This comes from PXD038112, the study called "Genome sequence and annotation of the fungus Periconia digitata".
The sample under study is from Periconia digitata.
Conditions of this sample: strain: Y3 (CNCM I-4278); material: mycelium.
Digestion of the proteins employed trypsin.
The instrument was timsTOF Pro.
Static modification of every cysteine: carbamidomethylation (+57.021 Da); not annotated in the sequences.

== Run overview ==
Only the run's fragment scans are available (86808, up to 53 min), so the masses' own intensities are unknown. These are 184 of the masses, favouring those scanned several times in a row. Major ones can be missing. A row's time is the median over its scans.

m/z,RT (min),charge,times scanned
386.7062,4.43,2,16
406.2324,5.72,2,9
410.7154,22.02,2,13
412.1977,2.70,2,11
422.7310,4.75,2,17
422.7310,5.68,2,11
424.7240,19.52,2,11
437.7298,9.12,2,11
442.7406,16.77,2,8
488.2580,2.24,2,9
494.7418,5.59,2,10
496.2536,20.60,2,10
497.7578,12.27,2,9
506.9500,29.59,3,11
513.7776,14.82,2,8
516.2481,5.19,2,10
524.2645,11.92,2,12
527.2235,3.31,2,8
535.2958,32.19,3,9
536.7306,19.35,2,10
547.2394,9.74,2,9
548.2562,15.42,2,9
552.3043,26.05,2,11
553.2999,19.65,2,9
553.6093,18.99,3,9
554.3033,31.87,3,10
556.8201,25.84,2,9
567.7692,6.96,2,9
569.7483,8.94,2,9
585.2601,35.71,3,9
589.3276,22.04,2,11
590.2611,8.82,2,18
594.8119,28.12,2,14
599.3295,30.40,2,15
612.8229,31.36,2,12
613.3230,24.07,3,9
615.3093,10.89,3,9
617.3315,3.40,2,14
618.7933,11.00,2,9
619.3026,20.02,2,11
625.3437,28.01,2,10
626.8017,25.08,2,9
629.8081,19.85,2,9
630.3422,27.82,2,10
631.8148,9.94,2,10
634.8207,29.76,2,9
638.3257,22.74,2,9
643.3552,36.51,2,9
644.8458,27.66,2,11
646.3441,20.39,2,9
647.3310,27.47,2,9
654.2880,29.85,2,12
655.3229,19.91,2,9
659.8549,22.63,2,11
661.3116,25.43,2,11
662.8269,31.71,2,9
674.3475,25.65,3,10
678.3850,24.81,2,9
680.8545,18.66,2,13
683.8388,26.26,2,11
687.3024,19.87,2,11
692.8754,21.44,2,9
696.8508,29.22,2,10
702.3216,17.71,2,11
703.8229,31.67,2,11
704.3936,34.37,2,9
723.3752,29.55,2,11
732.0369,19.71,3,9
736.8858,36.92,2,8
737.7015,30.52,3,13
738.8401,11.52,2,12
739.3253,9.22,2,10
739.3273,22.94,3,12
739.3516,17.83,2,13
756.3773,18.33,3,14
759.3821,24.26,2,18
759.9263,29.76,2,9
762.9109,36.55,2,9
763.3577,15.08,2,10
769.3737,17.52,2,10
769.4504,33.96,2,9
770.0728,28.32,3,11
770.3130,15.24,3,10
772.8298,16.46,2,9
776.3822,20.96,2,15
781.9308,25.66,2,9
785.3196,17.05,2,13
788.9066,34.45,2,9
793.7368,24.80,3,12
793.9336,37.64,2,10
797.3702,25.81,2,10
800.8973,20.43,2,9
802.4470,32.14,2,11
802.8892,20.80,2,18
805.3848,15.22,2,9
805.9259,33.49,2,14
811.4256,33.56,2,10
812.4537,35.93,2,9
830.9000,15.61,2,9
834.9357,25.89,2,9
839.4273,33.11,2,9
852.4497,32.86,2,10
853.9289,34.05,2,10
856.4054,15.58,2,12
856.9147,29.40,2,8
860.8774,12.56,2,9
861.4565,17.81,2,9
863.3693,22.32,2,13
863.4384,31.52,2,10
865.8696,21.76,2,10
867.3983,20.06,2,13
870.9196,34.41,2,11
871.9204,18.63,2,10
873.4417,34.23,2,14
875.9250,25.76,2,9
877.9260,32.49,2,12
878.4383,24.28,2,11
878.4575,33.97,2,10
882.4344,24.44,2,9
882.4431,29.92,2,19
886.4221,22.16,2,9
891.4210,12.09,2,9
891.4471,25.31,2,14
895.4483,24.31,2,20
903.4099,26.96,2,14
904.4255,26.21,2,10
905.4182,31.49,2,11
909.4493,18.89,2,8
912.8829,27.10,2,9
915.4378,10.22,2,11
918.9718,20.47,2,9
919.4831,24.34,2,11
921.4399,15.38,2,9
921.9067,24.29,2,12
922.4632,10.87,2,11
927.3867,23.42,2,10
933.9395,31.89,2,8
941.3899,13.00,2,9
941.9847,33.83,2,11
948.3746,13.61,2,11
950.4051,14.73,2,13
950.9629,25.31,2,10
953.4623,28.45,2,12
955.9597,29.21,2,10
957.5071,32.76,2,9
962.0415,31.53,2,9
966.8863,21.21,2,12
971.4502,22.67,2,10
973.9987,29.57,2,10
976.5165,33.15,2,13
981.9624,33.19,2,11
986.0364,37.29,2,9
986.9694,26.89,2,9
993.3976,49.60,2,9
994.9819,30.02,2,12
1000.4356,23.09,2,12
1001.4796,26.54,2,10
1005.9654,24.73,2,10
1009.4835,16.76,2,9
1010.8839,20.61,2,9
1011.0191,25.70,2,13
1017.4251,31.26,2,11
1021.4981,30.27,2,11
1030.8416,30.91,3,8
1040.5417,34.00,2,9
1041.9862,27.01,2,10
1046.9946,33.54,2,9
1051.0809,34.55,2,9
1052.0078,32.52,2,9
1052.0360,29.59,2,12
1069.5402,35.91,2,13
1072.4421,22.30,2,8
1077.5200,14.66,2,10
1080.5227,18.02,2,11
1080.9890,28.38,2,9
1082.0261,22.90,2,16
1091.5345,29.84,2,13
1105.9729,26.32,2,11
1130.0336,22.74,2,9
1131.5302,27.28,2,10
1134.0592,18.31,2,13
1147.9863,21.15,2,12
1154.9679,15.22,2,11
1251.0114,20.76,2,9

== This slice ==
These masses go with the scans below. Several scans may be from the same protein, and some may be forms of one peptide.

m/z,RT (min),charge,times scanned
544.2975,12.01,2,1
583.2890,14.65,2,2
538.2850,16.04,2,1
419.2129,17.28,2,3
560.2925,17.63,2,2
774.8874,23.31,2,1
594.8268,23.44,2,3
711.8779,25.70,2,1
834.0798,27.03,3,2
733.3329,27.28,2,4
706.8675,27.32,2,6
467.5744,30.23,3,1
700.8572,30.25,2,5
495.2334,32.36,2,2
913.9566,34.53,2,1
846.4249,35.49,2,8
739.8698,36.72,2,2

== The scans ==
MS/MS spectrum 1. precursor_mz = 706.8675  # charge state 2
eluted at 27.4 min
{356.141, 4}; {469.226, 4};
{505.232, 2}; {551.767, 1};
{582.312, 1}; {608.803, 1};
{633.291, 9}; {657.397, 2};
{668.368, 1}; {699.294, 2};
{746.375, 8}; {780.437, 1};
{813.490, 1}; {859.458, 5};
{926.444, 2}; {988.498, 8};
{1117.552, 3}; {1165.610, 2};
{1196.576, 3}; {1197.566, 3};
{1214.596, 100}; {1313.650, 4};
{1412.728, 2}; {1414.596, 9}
Match: VVPEELLQTDNR [confident]
Source protein: Plasma membrane ATPase (PDIGIT_LOCUS4206, A0A9W4U9A9)
Identified fragments: 356.14 -> internal PEE, 469.23 -> internal PEEL, 505.23 -> y(4), 582.31 -> internal PEELL, 633.29 -> y(5), 746.38 -> y(6), 780.44 -> b(7), 859.46 -> y(7), 988.50 -> y(8), 1117.55 -> y(9), 1196.58 -> y(10)-H2O, 1197.57 -> y(10)-NH3, 1214.60 -> y(10), 1313.65 -> y(11), 1412.73 -> precursor

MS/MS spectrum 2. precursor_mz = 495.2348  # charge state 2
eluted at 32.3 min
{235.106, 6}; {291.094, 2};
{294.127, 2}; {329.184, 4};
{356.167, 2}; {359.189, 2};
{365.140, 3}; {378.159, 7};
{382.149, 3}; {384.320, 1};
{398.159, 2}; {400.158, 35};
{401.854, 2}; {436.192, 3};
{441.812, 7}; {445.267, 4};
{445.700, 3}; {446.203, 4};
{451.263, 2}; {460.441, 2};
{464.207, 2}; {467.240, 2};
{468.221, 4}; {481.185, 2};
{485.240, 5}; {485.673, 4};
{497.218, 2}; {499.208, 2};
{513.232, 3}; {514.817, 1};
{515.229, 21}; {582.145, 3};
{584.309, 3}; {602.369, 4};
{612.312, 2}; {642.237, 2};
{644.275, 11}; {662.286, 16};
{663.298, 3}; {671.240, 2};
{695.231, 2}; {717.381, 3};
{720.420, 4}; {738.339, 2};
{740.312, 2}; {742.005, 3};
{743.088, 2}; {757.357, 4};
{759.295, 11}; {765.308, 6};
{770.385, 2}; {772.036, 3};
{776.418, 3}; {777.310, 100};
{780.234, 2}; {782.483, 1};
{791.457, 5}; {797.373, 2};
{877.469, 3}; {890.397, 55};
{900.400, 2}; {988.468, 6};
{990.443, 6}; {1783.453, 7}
Match: VIDFHPFD [confident]
Source protein: Plasma membrane ATPase (PDIGIT_LOCUS4206, A0A9W4U9A9)
Identified fragments: 378.16 -> y(3), 400.16 -> internal DFH, 445.70 -> y(7)++, 497.22 -> y(4)-H2O, 515.23 -> y(4), 584.31 -> a(5), 612.31 -> b(5), 644.28 -> y(5)-H2O, 662.29 -> y(5), 759.30 -> y(6)-H2O, 777.31 -> y(6), 890.40 -> y(7)

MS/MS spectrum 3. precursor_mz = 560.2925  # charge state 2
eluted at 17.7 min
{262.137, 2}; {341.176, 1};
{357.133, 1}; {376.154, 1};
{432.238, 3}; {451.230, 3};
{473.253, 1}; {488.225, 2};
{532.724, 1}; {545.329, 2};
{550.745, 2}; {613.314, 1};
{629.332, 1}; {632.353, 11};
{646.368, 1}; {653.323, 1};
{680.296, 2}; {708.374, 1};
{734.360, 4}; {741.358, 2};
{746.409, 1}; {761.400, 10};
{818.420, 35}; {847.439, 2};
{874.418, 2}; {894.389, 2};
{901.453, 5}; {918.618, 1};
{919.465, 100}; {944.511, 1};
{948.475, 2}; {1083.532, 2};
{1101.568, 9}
Match: SITGESLAVDK [confident]
Source protein: Plasma membrane ATPase (PDIGIT_LOCUS4206, A0A9W4U9A9)
Identified fragments: 262.14 -> y(2), 341.18 -> b(4)-H2O, 432.24 -> y(4), 451.23 -> y(9)-H2O++, 488.23 -> b(5), 545.33 -> y(5), 632.35 -> y(6), 741.36 -> b(8)-H2O, 761.40 -> y(7), 818.42 -> y(8), 901.45 -> y(9)-H2O, 919.47 -> y(9)

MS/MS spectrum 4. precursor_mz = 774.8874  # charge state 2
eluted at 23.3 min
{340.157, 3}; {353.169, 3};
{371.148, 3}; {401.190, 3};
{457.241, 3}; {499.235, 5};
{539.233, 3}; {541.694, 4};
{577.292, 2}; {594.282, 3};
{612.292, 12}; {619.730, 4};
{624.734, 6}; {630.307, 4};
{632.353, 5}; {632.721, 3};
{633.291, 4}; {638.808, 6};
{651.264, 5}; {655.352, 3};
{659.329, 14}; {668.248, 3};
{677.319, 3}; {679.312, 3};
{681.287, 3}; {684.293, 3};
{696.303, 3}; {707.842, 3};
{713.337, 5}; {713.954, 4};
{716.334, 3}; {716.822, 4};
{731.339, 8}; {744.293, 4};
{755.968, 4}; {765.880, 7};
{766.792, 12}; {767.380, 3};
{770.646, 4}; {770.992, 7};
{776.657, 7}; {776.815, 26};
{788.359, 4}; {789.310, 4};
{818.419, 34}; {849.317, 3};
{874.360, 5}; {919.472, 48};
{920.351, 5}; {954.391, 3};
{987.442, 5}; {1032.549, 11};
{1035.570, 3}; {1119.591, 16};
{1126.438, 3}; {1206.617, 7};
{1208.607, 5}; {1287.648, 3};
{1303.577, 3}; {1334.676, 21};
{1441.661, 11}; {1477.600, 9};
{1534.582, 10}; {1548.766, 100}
Against scan 3, this peptide measures about 429.19 Da heavier. Recurring here: scan 3's y(6), y(8) and y(9).
Match: VDQSSITGESLAVDK [confident]
Source protein: Plasma membrane ATPase (PDIGIT_LOCUS4206, A0A9W4U9A9)
Identified fragments: 612.29 -> b(6)-H2O, 630.31 -> b(6), 632.35 -> y(6), 659.33 -> y(13)-NH3++, 713.34 -> b(7)-H2O, 765.88 -> precursor-H2O++, 818.42 -> y(8), 919.47 -> y(9), 987.44 -> b(10)-NH3, 1032.55 -> y(10), 1119.59 -> y(11), 1206.62 -> y(12), 1287.65 -> b(13), 1334.68 -> y(13), 1548.77 -> precursor

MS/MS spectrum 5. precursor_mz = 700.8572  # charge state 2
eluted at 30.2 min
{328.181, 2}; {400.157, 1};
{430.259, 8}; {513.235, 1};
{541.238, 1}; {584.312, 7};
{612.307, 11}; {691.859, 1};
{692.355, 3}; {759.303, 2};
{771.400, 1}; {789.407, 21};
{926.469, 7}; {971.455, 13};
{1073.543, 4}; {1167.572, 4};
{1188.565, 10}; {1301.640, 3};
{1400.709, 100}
Compared with scan 2, this peptide measures about 411.24 Da heavier. Shared peaks include scan 2's b(5). Shifted by that mass: that scan's y(3) to 789.41 (y(7) here), y(4) to 926.47 (y(8) here), y(5) to 1073.54 (y(9) here), y(6) to 1188.57 (y(10) here), y(7) to 1301.64 (y(11) here).
Match: VIDFHPFDPVSK [confident]
Source protein: Plasma membrane ATPase (PDIGIT_LOCUS4206, A0A9W4U9A9)
Identified fragments: 328.18 -> b(3), 400.16 -> internal DFH, 430.26 -> y(4), 584.31 -> a(5), 612.31 -> b(5), 691.86 -> precursor-H2O++, 692.36 -> y(6), 771.40 -> y(7)-H2O, 789.41 -> y(7), 926.47 -> y(8), 971.46 -> b(8), 1073.54 -> y(9), 1167.57 -> b(10), 1188.57 -> y(10), 1301.64 -> y(11), 1400.71 -> precursor

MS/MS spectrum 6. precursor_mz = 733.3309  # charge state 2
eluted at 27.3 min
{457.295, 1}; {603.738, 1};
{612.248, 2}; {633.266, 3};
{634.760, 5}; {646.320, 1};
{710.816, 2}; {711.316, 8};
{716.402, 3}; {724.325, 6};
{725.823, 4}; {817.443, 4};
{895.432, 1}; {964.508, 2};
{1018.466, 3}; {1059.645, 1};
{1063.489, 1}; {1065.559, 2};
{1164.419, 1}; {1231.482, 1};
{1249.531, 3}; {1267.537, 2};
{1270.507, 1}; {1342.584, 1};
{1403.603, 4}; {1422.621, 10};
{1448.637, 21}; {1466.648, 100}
Match: VVPEELLQTDNR plus an iron(III) ion in place of three protons (+52.911 Da), site not determined [unlikely]
Source protein: Plasma membrane ATPase (PDIGIT_LOCUS4206, A0A9W4U9A9), if the peptide is right
Identified fragments: 724.33 -> precursor-H2O++, 1267.54 -> y(10)

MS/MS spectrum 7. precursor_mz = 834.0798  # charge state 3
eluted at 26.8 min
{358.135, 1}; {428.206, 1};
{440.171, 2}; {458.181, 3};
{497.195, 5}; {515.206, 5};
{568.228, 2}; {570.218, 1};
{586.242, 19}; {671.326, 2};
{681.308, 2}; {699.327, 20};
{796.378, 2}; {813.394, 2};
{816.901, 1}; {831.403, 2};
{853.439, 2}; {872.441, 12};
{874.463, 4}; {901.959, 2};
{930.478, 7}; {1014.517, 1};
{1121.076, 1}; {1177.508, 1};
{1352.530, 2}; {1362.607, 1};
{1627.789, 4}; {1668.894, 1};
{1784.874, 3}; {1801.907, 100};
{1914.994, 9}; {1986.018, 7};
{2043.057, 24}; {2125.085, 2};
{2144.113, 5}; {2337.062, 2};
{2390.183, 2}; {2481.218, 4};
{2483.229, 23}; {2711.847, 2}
Match: (ac)-AENTGAIPPNHLGTNVPSGQLNEK [probable]
Source protein: Plasma membrane ATPase (PDIGIT_LOCUS4206, A0A9W4U9A9)
Identified fragments: 428.21 -> y(8)-NH3++, 440.17 -> b(4)-H2O, 458.18 -> b(4), 497.20 -> b(5)-H2O, 515.21 -> b(5), 568.23 -> b(6)-H2O, 586.24 -> b(6), 671.33 -> y(6)-NH3, 681.31 -> b(7)-H2O, 699.33 -> b(7), 796.38 -> b(8), 872.44 -> y(8), 1784.87 -> y(17)-NH3, 1801.91 -> y(17), 1914.99 -> y(18), 1986.02 -> y(19), 2043.06 -> y(20), 2144.11 -> y(21)

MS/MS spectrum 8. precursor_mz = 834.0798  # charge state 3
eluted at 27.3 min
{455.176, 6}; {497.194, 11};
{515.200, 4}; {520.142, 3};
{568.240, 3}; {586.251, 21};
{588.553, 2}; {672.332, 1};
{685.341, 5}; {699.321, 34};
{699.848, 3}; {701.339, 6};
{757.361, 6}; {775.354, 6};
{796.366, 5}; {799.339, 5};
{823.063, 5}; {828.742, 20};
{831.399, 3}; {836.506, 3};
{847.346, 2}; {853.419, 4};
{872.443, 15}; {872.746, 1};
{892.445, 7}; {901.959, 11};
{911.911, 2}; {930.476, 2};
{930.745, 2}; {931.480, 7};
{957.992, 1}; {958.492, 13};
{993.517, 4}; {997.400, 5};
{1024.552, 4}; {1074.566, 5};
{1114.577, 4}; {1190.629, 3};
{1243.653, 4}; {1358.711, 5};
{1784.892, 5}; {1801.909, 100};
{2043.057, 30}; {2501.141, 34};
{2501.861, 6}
Same precursor as scan 7 and at about the same time. Shared peaks include that scan's b(5), b(6), b(7), b(8), y(8), y(17) and y(20).
Match: (ac)-AENTGAIPPNHLGTNVPSGQLNEK [possible]
Source protein: Plasma membrane ATPase (PDIGIT_LOCUS4206, A0A9W4U9A9), if the peptide is right
Identified fragments: 497.19 -> b(5)-H2O, 515.20 -> b(5), 568.24 -> b(6)-H2O, 586.25 -> b(6), 699.32 -> b(7), 699.85 -> b(14)-NH3++, 796.37 -> b(8), 872.44 -> y(8), 892.45 -> y(17)-H2O++, 957.99 -> y(18)++, 993.52 -> y(19)++, 1784.89 -> y(17)-NH3, 1801.91 -> y(17), 2043.06 -> y(20)

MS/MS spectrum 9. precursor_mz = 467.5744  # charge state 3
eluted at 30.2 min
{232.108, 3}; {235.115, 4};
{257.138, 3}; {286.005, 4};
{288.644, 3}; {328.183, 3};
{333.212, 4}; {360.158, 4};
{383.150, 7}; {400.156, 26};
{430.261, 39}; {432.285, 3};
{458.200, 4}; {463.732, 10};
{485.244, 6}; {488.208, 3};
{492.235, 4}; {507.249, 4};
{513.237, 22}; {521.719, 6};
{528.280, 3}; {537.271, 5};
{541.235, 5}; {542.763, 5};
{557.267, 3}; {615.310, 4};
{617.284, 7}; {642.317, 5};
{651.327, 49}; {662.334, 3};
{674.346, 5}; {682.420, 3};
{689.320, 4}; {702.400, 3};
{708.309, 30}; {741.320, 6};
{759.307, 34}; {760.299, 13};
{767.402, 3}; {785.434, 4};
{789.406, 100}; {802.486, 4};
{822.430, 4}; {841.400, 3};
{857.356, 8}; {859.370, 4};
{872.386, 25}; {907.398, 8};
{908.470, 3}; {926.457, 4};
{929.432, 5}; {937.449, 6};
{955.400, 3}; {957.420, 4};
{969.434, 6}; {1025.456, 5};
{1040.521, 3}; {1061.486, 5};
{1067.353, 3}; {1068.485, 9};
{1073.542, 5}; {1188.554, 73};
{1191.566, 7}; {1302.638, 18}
Same neutral mass as scan 5, at another charge and at about the same time. Shared peaks include scan 5's b(3), y(4), y(7), y(8), y(9) and y(10).
Match: VIDFHPFDPVSK [confident]
Source protein: Plasma membrane ATPase (PDIGIT_LOCUS4206, A0A9W4U9A9)
Identified fragments: 235.12 -> internal HP, 328.18 -> b(3), 333.21 -> y(3), 400.16 -> internal DFH, 430.26 -> y(4), 463.73 -> y(8)++, 513.24 -> internal IDFH, 537.27 -> y(9)++, 642.32 -> y(11)-H2O++, 651.33 -> y(11)++, 674.35 -> y(6)-H2O, 789.41 -> y(7), 908.47 -> y(8)-H2O, 926.46 -> y(8), 1068.49 -> b(9), 1073.54 -> y(9), 1188.55 -> y(10)

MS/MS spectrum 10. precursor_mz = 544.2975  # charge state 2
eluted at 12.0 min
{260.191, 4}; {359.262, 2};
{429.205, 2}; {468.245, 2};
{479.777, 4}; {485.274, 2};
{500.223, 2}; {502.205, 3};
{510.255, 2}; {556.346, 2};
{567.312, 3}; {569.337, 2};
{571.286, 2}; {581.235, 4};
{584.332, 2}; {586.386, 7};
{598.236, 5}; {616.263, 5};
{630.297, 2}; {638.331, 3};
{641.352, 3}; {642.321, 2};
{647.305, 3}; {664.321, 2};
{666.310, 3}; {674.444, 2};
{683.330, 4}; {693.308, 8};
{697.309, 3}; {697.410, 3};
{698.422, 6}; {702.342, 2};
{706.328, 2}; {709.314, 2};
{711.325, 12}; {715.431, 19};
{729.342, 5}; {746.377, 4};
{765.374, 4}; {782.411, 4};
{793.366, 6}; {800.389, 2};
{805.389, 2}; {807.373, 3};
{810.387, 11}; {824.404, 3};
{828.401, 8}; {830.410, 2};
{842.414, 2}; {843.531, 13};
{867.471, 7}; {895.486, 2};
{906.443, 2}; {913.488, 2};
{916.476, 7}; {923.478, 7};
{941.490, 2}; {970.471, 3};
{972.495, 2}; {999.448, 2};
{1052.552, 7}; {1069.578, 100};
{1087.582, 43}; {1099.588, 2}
Match: EDKENLVLK [confident]
Source protein: Plasma membrane ATPase (PDIGIT_LOCUS4206, A0A9W4U9A9)
Identified fragments: 260.19 -> y(2), 359.26 -> y(3), 479.78 -> y(8)++, 502.21 -> b(4), 586.39 -> y(5), 598.24 -> b(5)-H2O, 616.26 -> b(5), 697.41 -> y(6)-H2O, 711.33 -> b(6)-H2O, 715.43 -> y(6), 729.34 -> b(6), 810.39 -> b(7)-H2O, 828.40 -> b(7), 843.53 -> y(7), 913.49 -> a(8), 923.48 -> b(8)-H2O, 941.49 -> b(8)

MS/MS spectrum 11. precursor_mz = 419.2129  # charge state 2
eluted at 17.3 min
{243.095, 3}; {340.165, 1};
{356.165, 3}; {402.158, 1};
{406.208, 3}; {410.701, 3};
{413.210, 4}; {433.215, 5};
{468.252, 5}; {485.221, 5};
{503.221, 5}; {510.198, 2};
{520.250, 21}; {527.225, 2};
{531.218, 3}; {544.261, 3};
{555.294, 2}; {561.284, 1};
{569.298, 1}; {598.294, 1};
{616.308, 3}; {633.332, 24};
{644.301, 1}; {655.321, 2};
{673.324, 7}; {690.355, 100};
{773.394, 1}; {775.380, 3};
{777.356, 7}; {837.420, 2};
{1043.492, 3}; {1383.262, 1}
Match: FGLNQMK [confident]
Source protein: Plasma membrane ATPase (PDIGIT_LOCUS4206, A0A9W4U9A9)
Identified fragments: 406.21 -> y(3), 410.70 -> precursor-NH3++, 503.22 -> y(4)-NH3, 520.25 -> y(4), 616.31 -> y(5)-NH3, 633.33 -> y(5), 673.32 -> b(6)-H2O, 690.36 -> y(6)

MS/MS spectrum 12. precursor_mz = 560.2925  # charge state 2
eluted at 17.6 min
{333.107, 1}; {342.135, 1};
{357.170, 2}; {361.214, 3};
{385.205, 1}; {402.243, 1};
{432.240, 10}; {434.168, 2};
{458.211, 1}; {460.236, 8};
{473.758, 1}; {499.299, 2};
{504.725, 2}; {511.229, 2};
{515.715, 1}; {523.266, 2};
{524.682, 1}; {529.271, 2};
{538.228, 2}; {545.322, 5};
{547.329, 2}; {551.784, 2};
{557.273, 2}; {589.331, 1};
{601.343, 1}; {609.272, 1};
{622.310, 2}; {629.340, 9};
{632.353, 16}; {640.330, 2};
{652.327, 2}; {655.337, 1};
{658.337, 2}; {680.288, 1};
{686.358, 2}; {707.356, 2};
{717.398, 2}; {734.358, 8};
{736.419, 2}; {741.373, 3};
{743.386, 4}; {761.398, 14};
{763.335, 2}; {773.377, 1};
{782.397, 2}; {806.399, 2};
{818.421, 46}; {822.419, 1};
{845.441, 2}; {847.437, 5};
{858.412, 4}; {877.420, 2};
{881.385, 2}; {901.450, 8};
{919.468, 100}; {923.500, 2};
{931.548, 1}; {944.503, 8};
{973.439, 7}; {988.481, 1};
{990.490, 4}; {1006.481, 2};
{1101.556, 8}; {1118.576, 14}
Same precursor as scan 3 and at about the same time. Recurring here: that scan's y(4), y(5), y(6), y(7), y(8) and y(9).
Match: SITGESLAVDK [confident]
Source protein: Plasma membrane ATPase (PDIGIT_LOCUS4206, A0A9W4U9A9)
Identified fragments: 361.21 -> y(3), 432.24 -> y(4), 460.24 -> y(9)++, 545.32 -> y(5), 551.78 -> precursor-NH3++, 632.35 -> y(6), 741.37 -> b(8)-H2O, 743.39 -> y(7)-H2O, 761.40 -> y(7), 818.42 -> y(8), 901.45 -> y(9)-H2O, 919.47 -> y(9)

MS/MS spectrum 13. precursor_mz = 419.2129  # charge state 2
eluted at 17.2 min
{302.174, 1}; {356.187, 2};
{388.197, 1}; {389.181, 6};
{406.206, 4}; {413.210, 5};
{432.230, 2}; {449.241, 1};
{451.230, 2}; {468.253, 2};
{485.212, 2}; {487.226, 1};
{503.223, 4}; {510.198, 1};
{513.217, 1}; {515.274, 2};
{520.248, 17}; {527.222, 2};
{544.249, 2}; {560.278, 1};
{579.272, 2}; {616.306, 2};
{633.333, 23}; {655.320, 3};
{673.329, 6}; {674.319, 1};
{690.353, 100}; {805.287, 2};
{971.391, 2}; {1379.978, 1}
Same precursor as scan 11 and at about the same time. Shared peaks include that scan's y(3), y(4), y(5) and y(6).
Match: FGLNQMK [confident]
Source protein: Plasma membrane ATPase (PDIGIT_LOCUS4206, A0A9W4U9A9)
Identified fragments: 356.19 -> internal LNQ, 388.20 -> y(3)-H2O, 389.18 -> y(3)-NH3, 406.21 -> y(3), 413.21 -> internal GLNQ, 487.23 -> internal LNQM, 503.22 -> y(4)-NH3, 520.25 -> y(4), 560.28 -> b(5), 616.31 -> y(5)-NH3, 633.33 -> y(5), 673.33 -> y(6)-NH3, 690.35 -> y(6)

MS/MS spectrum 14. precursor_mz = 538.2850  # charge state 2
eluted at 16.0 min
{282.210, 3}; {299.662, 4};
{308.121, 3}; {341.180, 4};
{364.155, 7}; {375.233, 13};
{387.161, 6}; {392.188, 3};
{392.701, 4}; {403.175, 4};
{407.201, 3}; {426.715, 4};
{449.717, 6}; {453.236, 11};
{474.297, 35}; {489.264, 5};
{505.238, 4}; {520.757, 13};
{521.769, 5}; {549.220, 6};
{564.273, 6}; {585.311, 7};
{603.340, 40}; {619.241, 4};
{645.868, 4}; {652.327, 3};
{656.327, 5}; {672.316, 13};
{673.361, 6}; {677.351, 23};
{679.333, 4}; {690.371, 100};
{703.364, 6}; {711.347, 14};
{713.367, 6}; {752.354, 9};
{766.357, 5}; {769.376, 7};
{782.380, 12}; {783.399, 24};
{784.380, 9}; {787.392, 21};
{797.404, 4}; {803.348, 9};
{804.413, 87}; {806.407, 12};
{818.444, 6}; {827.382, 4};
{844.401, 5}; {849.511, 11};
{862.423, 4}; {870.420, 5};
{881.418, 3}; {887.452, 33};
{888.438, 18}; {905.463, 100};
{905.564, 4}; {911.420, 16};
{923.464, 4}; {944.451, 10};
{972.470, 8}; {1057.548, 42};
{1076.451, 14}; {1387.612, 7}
Match: GLTNSEVLSR [confident]
Source protein: Plasma membrane ATPase (PDIGIT_LOCUS4206, A0A9W4U9A9)
Identified fragments: 375.23 -> y(3), 453.24 -> y(8)++, 474.30 -> y(4), 603.34 -> y(5), 673.36 -> y(6)-NH3, 690.37 -> y(6), 787.39 -> y(7)-NH3, 797.40 -> b(8)-NH3, 804.41 -> y(7), 887.45 -> y(8)-H2O, 888.44 -> y(8)-NH3, 905.46 -> y(8)

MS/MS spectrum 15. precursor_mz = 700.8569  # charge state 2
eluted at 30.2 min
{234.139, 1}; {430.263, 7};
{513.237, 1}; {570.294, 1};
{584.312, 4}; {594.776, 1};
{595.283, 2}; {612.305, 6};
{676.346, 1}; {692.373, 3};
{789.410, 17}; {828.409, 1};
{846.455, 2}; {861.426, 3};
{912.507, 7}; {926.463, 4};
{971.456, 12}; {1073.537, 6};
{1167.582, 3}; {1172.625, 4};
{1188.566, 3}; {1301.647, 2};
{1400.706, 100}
The same precursor as scan 5 and at about the same time. Shared peaks include scan 5's b(8), b(10), y(4), y(7), y(8), y(9), y(10) and y(11).
Match: VIDFHPFDPVSK [confident]
Source protein: Plasma membrane ATPase (PDIGIT_LOCUS4206, A0A9W4U9A9)
Identified fragments: 234.14 -> y(2), 430.26 -> y(4), 584.31 -> a(5), 594.78 -> y(10)++, 612.31 -> b(5), 789.41 -> y(7), 926.46 -> y(8), 971.46 -> b(8), 1073.54 -> y(9), 1167.58 -> b(10), 1188.57 -> y(10), 1301.65 -> y(11), 1400.71 -> precursor

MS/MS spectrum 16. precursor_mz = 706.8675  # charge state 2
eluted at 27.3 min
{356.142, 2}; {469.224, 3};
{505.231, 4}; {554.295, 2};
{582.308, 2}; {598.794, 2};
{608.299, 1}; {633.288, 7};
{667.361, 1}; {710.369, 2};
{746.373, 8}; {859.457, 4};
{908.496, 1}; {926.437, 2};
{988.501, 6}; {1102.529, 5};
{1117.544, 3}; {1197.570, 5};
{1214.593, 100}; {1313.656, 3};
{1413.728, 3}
Same precursor as scan 1 and at about the same time. Recurring here: scan 1's y(4), y(5), y(6), y(7), y(8), y(9), y(10) and y(11).
Match: VVPEELLQTDNR [confident]
Source protein: Plasma membrane ATPase (PDIGIT_LOCUS4206, A0A9W4U9A9)
Identified fragments: 356.14 -> internal PEE, 469.22 -> internal PEEL, 505.23 -> y(4), 582.31 -> internal PEELL, 598.79 -> y(10)-H2O++, 633.29 -> y(5), 667.36 -> b(6), 710.37 -> internal PEELLQ, 746.37 -> y(6), 859.46 -> y(7), 908.50 -> b(8), 988.50 -> y(8), 1117.54 -> y(9), 1197.57 -> y(10)-NH3, 1214.59 -> y(10), 1313.66 -> y(11)

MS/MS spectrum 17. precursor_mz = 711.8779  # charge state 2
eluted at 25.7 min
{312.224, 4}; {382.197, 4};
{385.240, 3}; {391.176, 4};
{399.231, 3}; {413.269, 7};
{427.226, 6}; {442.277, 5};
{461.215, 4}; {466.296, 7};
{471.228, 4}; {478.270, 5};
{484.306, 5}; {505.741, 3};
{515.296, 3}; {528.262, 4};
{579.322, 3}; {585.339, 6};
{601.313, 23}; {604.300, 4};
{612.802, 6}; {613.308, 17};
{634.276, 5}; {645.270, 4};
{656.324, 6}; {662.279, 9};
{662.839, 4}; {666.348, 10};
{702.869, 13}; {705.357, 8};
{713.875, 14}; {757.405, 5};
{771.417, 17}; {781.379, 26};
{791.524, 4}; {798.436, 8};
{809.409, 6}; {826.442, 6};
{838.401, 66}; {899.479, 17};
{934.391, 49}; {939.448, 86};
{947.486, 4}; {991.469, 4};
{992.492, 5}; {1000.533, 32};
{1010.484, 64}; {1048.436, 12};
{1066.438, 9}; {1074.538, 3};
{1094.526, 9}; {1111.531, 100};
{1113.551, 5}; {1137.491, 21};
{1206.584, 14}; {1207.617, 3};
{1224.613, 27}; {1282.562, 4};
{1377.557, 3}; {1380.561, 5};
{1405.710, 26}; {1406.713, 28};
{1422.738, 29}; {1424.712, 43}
Match: VVITATGDSTFVGR [confident]
Source protein: Plasma membrane ATPase (PDIGIT_LOCUS4206, A0A9W4U9A9)
Identified fragments: 312.22 -> b(3), 385.24 -> internal VITA, 413.27 -> b(4), 466.30 -> b(5)-H2O, 478.27 -> y(4), 484.31 -> b(5), 505.74 -> y(10)++, 579.32 -> y(5), 604.30 -> y(12)-NH3++, 666.35 -> y(6), 702.87 -> precursor-H2O++, 757.41 -> b(8), 781.38 -> y(7), 838.40 -> y(8), 939.45 -> y(9), 1010.48 -> y(10), 1074.54 -> b(11)-H2O, 1111.53 -> y(11), 1224.61 -> y(12)

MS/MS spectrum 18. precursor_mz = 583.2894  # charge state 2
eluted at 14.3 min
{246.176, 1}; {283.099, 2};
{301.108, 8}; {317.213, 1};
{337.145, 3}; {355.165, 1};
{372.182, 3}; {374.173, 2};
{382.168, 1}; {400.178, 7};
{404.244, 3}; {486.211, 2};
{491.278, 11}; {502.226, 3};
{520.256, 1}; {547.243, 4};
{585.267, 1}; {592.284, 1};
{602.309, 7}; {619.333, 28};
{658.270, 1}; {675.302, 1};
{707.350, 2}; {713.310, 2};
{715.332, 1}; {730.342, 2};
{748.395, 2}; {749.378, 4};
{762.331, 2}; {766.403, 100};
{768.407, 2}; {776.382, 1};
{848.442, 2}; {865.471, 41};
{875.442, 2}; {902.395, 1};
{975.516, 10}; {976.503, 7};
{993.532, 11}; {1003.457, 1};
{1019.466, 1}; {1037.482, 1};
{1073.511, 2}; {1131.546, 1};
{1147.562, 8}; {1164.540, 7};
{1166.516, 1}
Match: GDQVFQSSAVK [confident]
Source protein: Plasma membrane ATPase (PDIGIT_LOCUS4206, A0A9W4U9A9)
Identified fragments: 246.18 -> y(2), 283.10 -> b(3)-H2O, 301.11 -> b(3), 317.21 -> y(3), 372.18 -> a(4), 382.17 -> b(4)-H2O, 400.18 -> b(4), 404.24 -> y(4), 491.28 -> y(5), 547.24 -> b(5), 602.31 -> y(6)-NH3, 619.33 -> y(6), 658.27 -> b(6)-NH3, 675.30 -> b(6), 748.40 -> y(7)-H2O, 749.38 -> y(7)-NH3, 762.33 -> b(7), 766.40 -> y(7), 848.44 -> y(8)-NH3, 865.47 -> y(8), 902.40 -> b(9)-H2O, 975.52 -> y(9)-H2O, 976.50 -> y(9)-NH3, 993.53 -> y(9), 1019.47 -> b(10)

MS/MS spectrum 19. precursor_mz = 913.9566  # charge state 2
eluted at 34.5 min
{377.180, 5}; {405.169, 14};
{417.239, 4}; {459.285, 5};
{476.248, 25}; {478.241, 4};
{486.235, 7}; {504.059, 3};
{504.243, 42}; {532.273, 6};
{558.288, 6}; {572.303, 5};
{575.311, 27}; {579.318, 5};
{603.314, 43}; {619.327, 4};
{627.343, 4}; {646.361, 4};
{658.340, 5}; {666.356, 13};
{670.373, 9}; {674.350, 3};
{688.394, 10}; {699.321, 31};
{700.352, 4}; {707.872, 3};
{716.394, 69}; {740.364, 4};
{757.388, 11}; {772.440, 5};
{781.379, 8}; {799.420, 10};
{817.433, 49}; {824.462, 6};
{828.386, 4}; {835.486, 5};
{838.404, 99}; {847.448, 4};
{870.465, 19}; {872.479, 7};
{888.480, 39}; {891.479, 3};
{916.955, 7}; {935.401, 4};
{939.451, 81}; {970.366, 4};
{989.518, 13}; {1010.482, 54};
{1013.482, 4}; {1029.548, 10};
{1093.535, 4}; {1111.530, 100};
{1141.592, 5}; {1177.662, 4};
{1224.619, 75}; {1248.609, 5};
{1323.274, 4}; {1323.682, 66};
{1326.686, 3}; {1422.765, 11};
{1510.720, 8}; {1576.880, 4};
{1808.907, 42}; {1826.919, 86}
Compared with scan 17, the neutral mass is about 404.16 Da heavier. Shared peaks include that scan's y(5), y(6), y(7), y(8), y(9), y(10), y(11) and y(12). Shifted by that mass: that scan's b(3) to 716.39 (b(7) here), b(4) to 817.43 (b(8) here), b(5) to 888.48 (b(9) here).
Match: GEAFVVITATGDSTFVGR [confident]
Source protein: Plasma membrane ATPase (PDIGIT_LOCUS4206, A0A9W4U9A9)
Identified fragments: 377.18 -> a(4), 405.17 -> b(4), 476.25 -> a(5), 486.24 -> b(5)-H2O, 504.24 -> b(5), 579.32 -> y(5), 603.31 -> b(6), 666.36 -> y(6), 716.39 -> b(7), 781.38 -> y(7), 799.42 -> b(8)-H2O, 817.43 -> b(8), 838.40 -> y(8), 870.47 -> b(9)-H2O, 888.48 -> b(9), 939.45 -> y(9), 989.52 -> b(10), 1010.48 -> y(10), 1093.54 -> y(11)-H2O, 1111.53 -> y(11), 1224.62 -> y(12), 1248.61 -> b(13), 1323.68 -> y(13), 1422.77 -> y(14), 1826.92 -> precursor

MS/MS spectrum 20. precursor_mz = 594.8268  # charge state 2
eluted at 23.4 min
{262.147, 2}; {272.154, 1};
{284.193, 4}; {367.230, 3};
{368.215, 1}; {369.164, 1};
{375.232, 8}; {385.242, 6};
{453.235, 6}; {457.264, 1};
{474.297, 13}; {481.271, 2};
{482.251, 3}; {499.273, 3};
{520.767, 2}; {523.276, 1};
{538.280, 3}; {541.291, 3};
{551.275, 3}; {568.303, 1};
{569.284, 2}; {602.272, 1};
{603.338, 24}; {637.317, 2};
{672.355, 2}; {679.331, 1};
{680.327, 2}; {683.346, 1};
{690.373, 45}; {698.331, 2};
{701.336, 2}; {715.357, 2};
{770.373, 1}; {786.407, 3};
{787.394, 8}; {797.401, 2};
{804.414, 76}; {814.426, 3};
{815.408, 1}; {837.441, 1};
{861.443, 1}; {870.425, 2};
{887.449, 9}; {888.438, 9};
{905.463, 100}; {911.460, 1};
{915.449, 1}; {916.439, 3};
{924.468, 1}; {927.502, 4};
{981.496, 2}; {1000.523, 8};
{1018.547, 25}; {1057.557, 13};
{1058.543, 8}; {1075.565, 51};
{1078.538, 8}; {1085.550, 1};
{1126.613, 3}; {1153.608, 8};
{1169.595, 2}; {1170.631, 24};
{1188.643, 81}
Compared with scan 14, this peptide measures about 113.08 Da heavier. Recurring here: scan 14's y(3), y(4), y(5), y(6), y(7), y(8) and y(8)++.
Match: IGLTNSEVLSR [confident]
Source protein: Plasma membrane ATPase (PDIGIT_LOCUS4206, A0A9W4U9A9)
Identified fragments: 262.15 -> y(2), 284.19 -> b(3), 367.23 -> b(4)-H2O, 375.23 -> y(3), 385.24 -> b(4), 453.24 -> y(8)++, 474.30 -> y(4), 481.27 -> b(5)-H2O, 482.25 -> b(5)-NH3, 538.28 -> y(10)++, 568.30 -> b(6)-H2O, 569.28 -> b(6)-NH3, 603.34 -> y(5), 672.36 -> y(6)-H2O, 690.37 -> y(6), 698.33 -> b(7)-NH3, 715.36 -> b(7), 786.41 -> y(7)-H2O, 787.39 -> y(7)-NH3, 797.40 -> b(8)-NH3, 804.41 -> y(7), 814.43 -> b(8), 887.45 -> y(8)-H2O, 888.44 -> y(8)-NH3, 905.46 -> y(8), 927.50 -> b(9), 1000.52 -> y(9)-H2O, 1018.55 -> y(9), 1057.56 -> y(10)-H2O, 1058.54 -> y(10)-NH3, 1075.57 -> y(10), 1188.64 -> precursor

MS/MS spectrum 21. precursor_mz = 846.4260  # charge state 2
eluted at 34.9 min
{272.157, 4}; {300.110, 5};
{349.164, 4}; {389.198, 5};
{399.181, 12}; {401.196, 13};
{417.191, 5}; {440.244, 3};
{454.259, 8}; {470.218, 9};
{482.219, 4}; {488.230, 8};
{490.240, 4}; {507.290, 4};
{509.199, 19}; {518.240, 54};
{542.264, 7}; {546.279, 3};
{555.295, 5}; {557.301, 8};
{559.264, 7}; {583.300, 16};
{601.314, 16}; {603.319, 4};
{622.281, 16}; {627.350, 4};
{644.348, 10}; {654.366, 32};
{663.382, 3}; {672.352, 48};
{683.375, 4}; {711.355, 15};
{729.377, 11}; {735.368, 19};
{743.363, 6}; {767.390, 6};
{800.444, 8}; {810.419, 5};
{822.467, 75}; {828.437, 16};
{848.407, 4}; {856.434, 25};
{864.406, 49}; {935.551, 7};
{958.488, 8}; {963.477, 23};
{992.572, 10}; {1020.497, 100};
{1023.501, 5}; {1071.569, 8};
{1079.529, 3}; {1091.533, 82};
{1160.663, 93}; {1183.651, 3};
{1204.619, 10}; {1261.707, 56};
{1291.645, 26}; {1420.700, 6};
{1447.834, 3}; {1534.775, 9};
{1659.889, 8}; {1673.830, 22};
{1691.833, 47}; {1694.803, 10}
Match: SAIESLAGVEILCSDK [confident]
Source protein: Plasma membrane ATPase (PDIGIT_LOCUS4206, A0A9W4U9A9)
Identified fragments: 272.16 -> b(3), 349.16 -> y(3), 401.20 -> b(4), 470.22 -> b(5)-H2O, 488.23 -> b(5), 509.20 -> y(4), 583.30 -> b(6)-H2O, 601.31 -> b(6), 622.28 -> y(5), 672.35 -> b(7), 711.36 -> b(8)-H2O, 729.38 -> b(8), 735.37 -> y(6), 767.39 -> y(14)++, 800.44 -> a(9), 810.42 -> b(9)-H2O, 828.44 -> b(9), 864.41 -> y(7), 963.48 -> y(8), 1020.50 -> y(9), 1091.53 -> y(10), 1183.65 -> b(12), 1204.62 -> y(11), 1291.65 -> y(12), 1420.70 -> y(13), 1691.83 -> precursor

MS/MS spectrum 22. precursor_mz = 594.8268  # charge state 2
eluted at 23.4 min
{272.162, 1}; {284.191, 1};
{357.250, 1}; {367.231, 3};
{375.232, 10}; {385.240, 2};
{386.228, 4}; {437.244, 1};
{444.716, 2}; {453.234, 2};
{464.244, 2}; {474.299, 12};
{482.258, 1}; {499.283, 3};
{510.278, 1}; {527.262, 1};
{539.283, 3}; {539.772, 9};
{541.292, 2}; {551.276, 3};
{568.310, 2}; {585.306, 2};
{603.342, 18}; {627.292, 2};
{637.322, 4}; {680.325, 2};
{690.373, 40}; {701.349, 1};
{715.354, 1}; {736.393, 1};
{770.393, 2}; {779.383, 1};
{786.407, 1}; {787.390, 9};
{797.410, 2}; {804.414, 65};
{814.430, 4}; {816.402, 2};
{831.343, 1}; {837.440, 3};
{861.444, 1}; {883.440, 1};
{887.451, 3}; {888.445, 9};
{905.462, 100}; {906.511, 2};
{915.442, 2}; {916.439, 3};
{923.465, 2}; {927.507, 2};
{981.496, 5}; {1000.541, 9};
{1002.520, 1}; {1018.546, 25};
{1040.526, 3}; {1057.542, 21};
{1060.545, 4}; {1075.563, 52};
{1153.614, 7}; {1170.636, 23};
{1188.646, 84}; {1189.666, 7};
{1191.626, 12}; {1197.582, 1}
Same precursor as scan 20 and at about the same time. The peaks in common include scan 20's y(4), y(5), y(6), y(7), y(8), y(8)++, y(9) and y(10).
Match: IGLTNSEVLSR [confident]
Source protein: Plasma membrane ATPase (PDIGIT_LOCUS4206, A0A9W4U9A9)
Identified fragments: 284.19 -> b(3), 367.23 -> b(4)-H2O, 375.23 -> y(3), 385.24 -> b(4), 444.72 -> y(8)-NH3++, 453.23 -> y(8)++, 474.30 -> y(4), 482.26 -> b(5)-NH3, 499.28 -> b(5), 568.31 -> b(6)-H2O, 603.34 -> y(5), 690.37 -> y(6), 715.35 -> b(7), 786.41 -> y(7)-H2O, 787.39 -> y(7)-NH3, 804.41 -> y(7), 814.43 -> b(8), 887.45 -> y(8)-H2O, 905.46 -> y(8), 927.51 -> b(9), 1000.54 -> y(9)-H2O, 1018.55 -> y(9), 1075.56 -> y(10), 1188.65 -> precursor

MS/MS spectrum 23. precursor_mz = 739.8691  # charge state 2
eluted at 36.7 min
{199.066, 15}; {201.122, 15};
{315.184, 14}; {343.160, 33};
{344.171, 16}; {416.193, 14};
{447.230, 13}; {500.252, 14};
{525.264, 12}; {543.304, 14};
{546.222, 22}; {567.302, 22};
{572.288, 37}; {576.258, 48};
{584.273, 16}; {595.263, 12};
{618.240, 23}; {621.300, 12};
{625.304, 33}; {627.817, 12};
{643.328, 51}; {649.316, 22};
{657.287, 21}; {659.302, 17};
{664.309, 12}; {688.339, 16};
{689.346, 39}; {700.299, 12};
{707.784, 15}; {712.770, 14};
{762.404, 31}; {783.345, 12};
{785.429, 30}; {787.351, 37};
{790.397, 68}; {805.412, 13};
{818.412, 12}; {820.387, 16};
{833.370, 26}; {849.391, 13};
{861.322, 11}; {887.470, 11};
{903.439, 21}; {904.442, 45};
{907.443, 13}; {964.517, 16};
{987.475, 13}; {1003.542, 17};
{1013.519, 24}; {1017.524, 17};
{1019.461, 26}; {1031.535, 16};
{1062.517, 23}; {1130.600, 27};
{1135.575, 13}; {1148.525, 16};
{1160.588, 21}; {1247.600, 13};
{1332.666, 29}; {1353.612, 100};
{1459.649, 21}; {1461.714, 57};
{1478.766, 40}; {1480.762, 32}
Match: IITEDAFLQVDQS [confident]
Source protein: Plasma membrane ATPase (PDIGIT_LOCUS4206, A0A9W4U9A9)
Identified fragments: 343.16 -> internal QVD, 572.29 -> b(5), 576.26 -> y(5), 643.33 -> b(6), 689.35 -> y(6), 790.40 -> b(7), 818.41 -> y(7)-H2O, 907.44 -> y(8), 1003.54 -> a(9), 1013.52 -> b(9)-H2O, 1031.54 -> b(9), 1130.60 -> b(10)

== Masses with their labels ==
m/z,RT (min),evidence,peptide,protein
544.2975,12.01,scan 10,EDKENLVLK,Plasma membrane ATPase (A0A9W4U9A9)
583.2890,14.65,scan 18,GDQVFQSSAVK,Plasma membrane ATPase (A0A9W4U9A9)
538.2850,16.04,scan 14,GLTNSEVLSR,Plasma membrane ATPase (A0A9W4U9A9)
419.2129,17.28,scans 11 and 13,FGLNQMK,Plasma membrane ATPase (A0A9W4U9A9)
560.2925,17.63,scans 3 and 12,SITGESLAVDK,Plasma membrane ATPase (A0A9W4U9A9)
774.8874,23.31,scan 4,VDQSSITGESLAVDK,Plasma membrane ATPase (A0A9W4U9A9)
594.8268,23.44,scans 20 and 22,IGLTNSEVLSR,Plasma membrane ATPase (A0A9W4U9A9)
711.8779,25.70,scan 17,VVITATGDSTFVGR,Plasma membrane ATPase (A0A9W4U9A9)
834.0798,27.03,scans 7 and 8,(ac)-AENTGAIPPNHLGTNVPSGQLNEK,Plasma membrane ATPase (A0A9W4U9A9)
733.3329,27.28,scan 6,VVPEELLQTDNR with an iron(III) ion in place of three protons (+52.911 Da); the site is not settled (only a guess),"Plasma membrane ATPase (A0A9W4U9A9), if the peptide is right"
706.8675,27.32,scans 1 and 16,VVPEELLQTDNR,Plasma membrane ATPase (A0A9W4U9A9)
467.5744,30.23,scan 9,VIDFHPFDPVSK,Plasma membrane ATPase (A0A9W4U9A9)
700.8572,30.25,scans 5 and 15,VIDFHPFDPVSK,Plasma membrane ATPase (A0A9W4U9A9)
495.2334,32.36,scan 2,VIDFHPFD,Plasma membrane ATPase (A0A9W4U9A9)
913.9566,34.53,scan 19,GEAFVVITATGDSTFVGR,Plasma membrane ATPase (A0A9W4U9A9)
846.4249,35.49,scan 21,SAIESLAGVEILCSDK,Plasma membrane ATPase (A0A9W4U9A9)
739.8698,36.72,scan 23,IITEDAFLQVDQS,Plasma membrane ATPase (A0A9W4U9A9)

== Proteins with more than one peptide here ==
- Scans 1, 2, 3, 4, 5, 7, 9, 10, 11, 12, 13, 14, 15, 16, 17, 18, 19, 20, 21, 22 and 23: 15 peptides of Plasma membrane ATPase (PDIGIT_LOCUS4206, A0A9W4U9A9). These scans cover residues 2-25, 80-102, 106-121, 222-245, 248-258, 260-277, 370-385 and 454-465 of its 938 residues. Scans 6 and 8 may belong here too.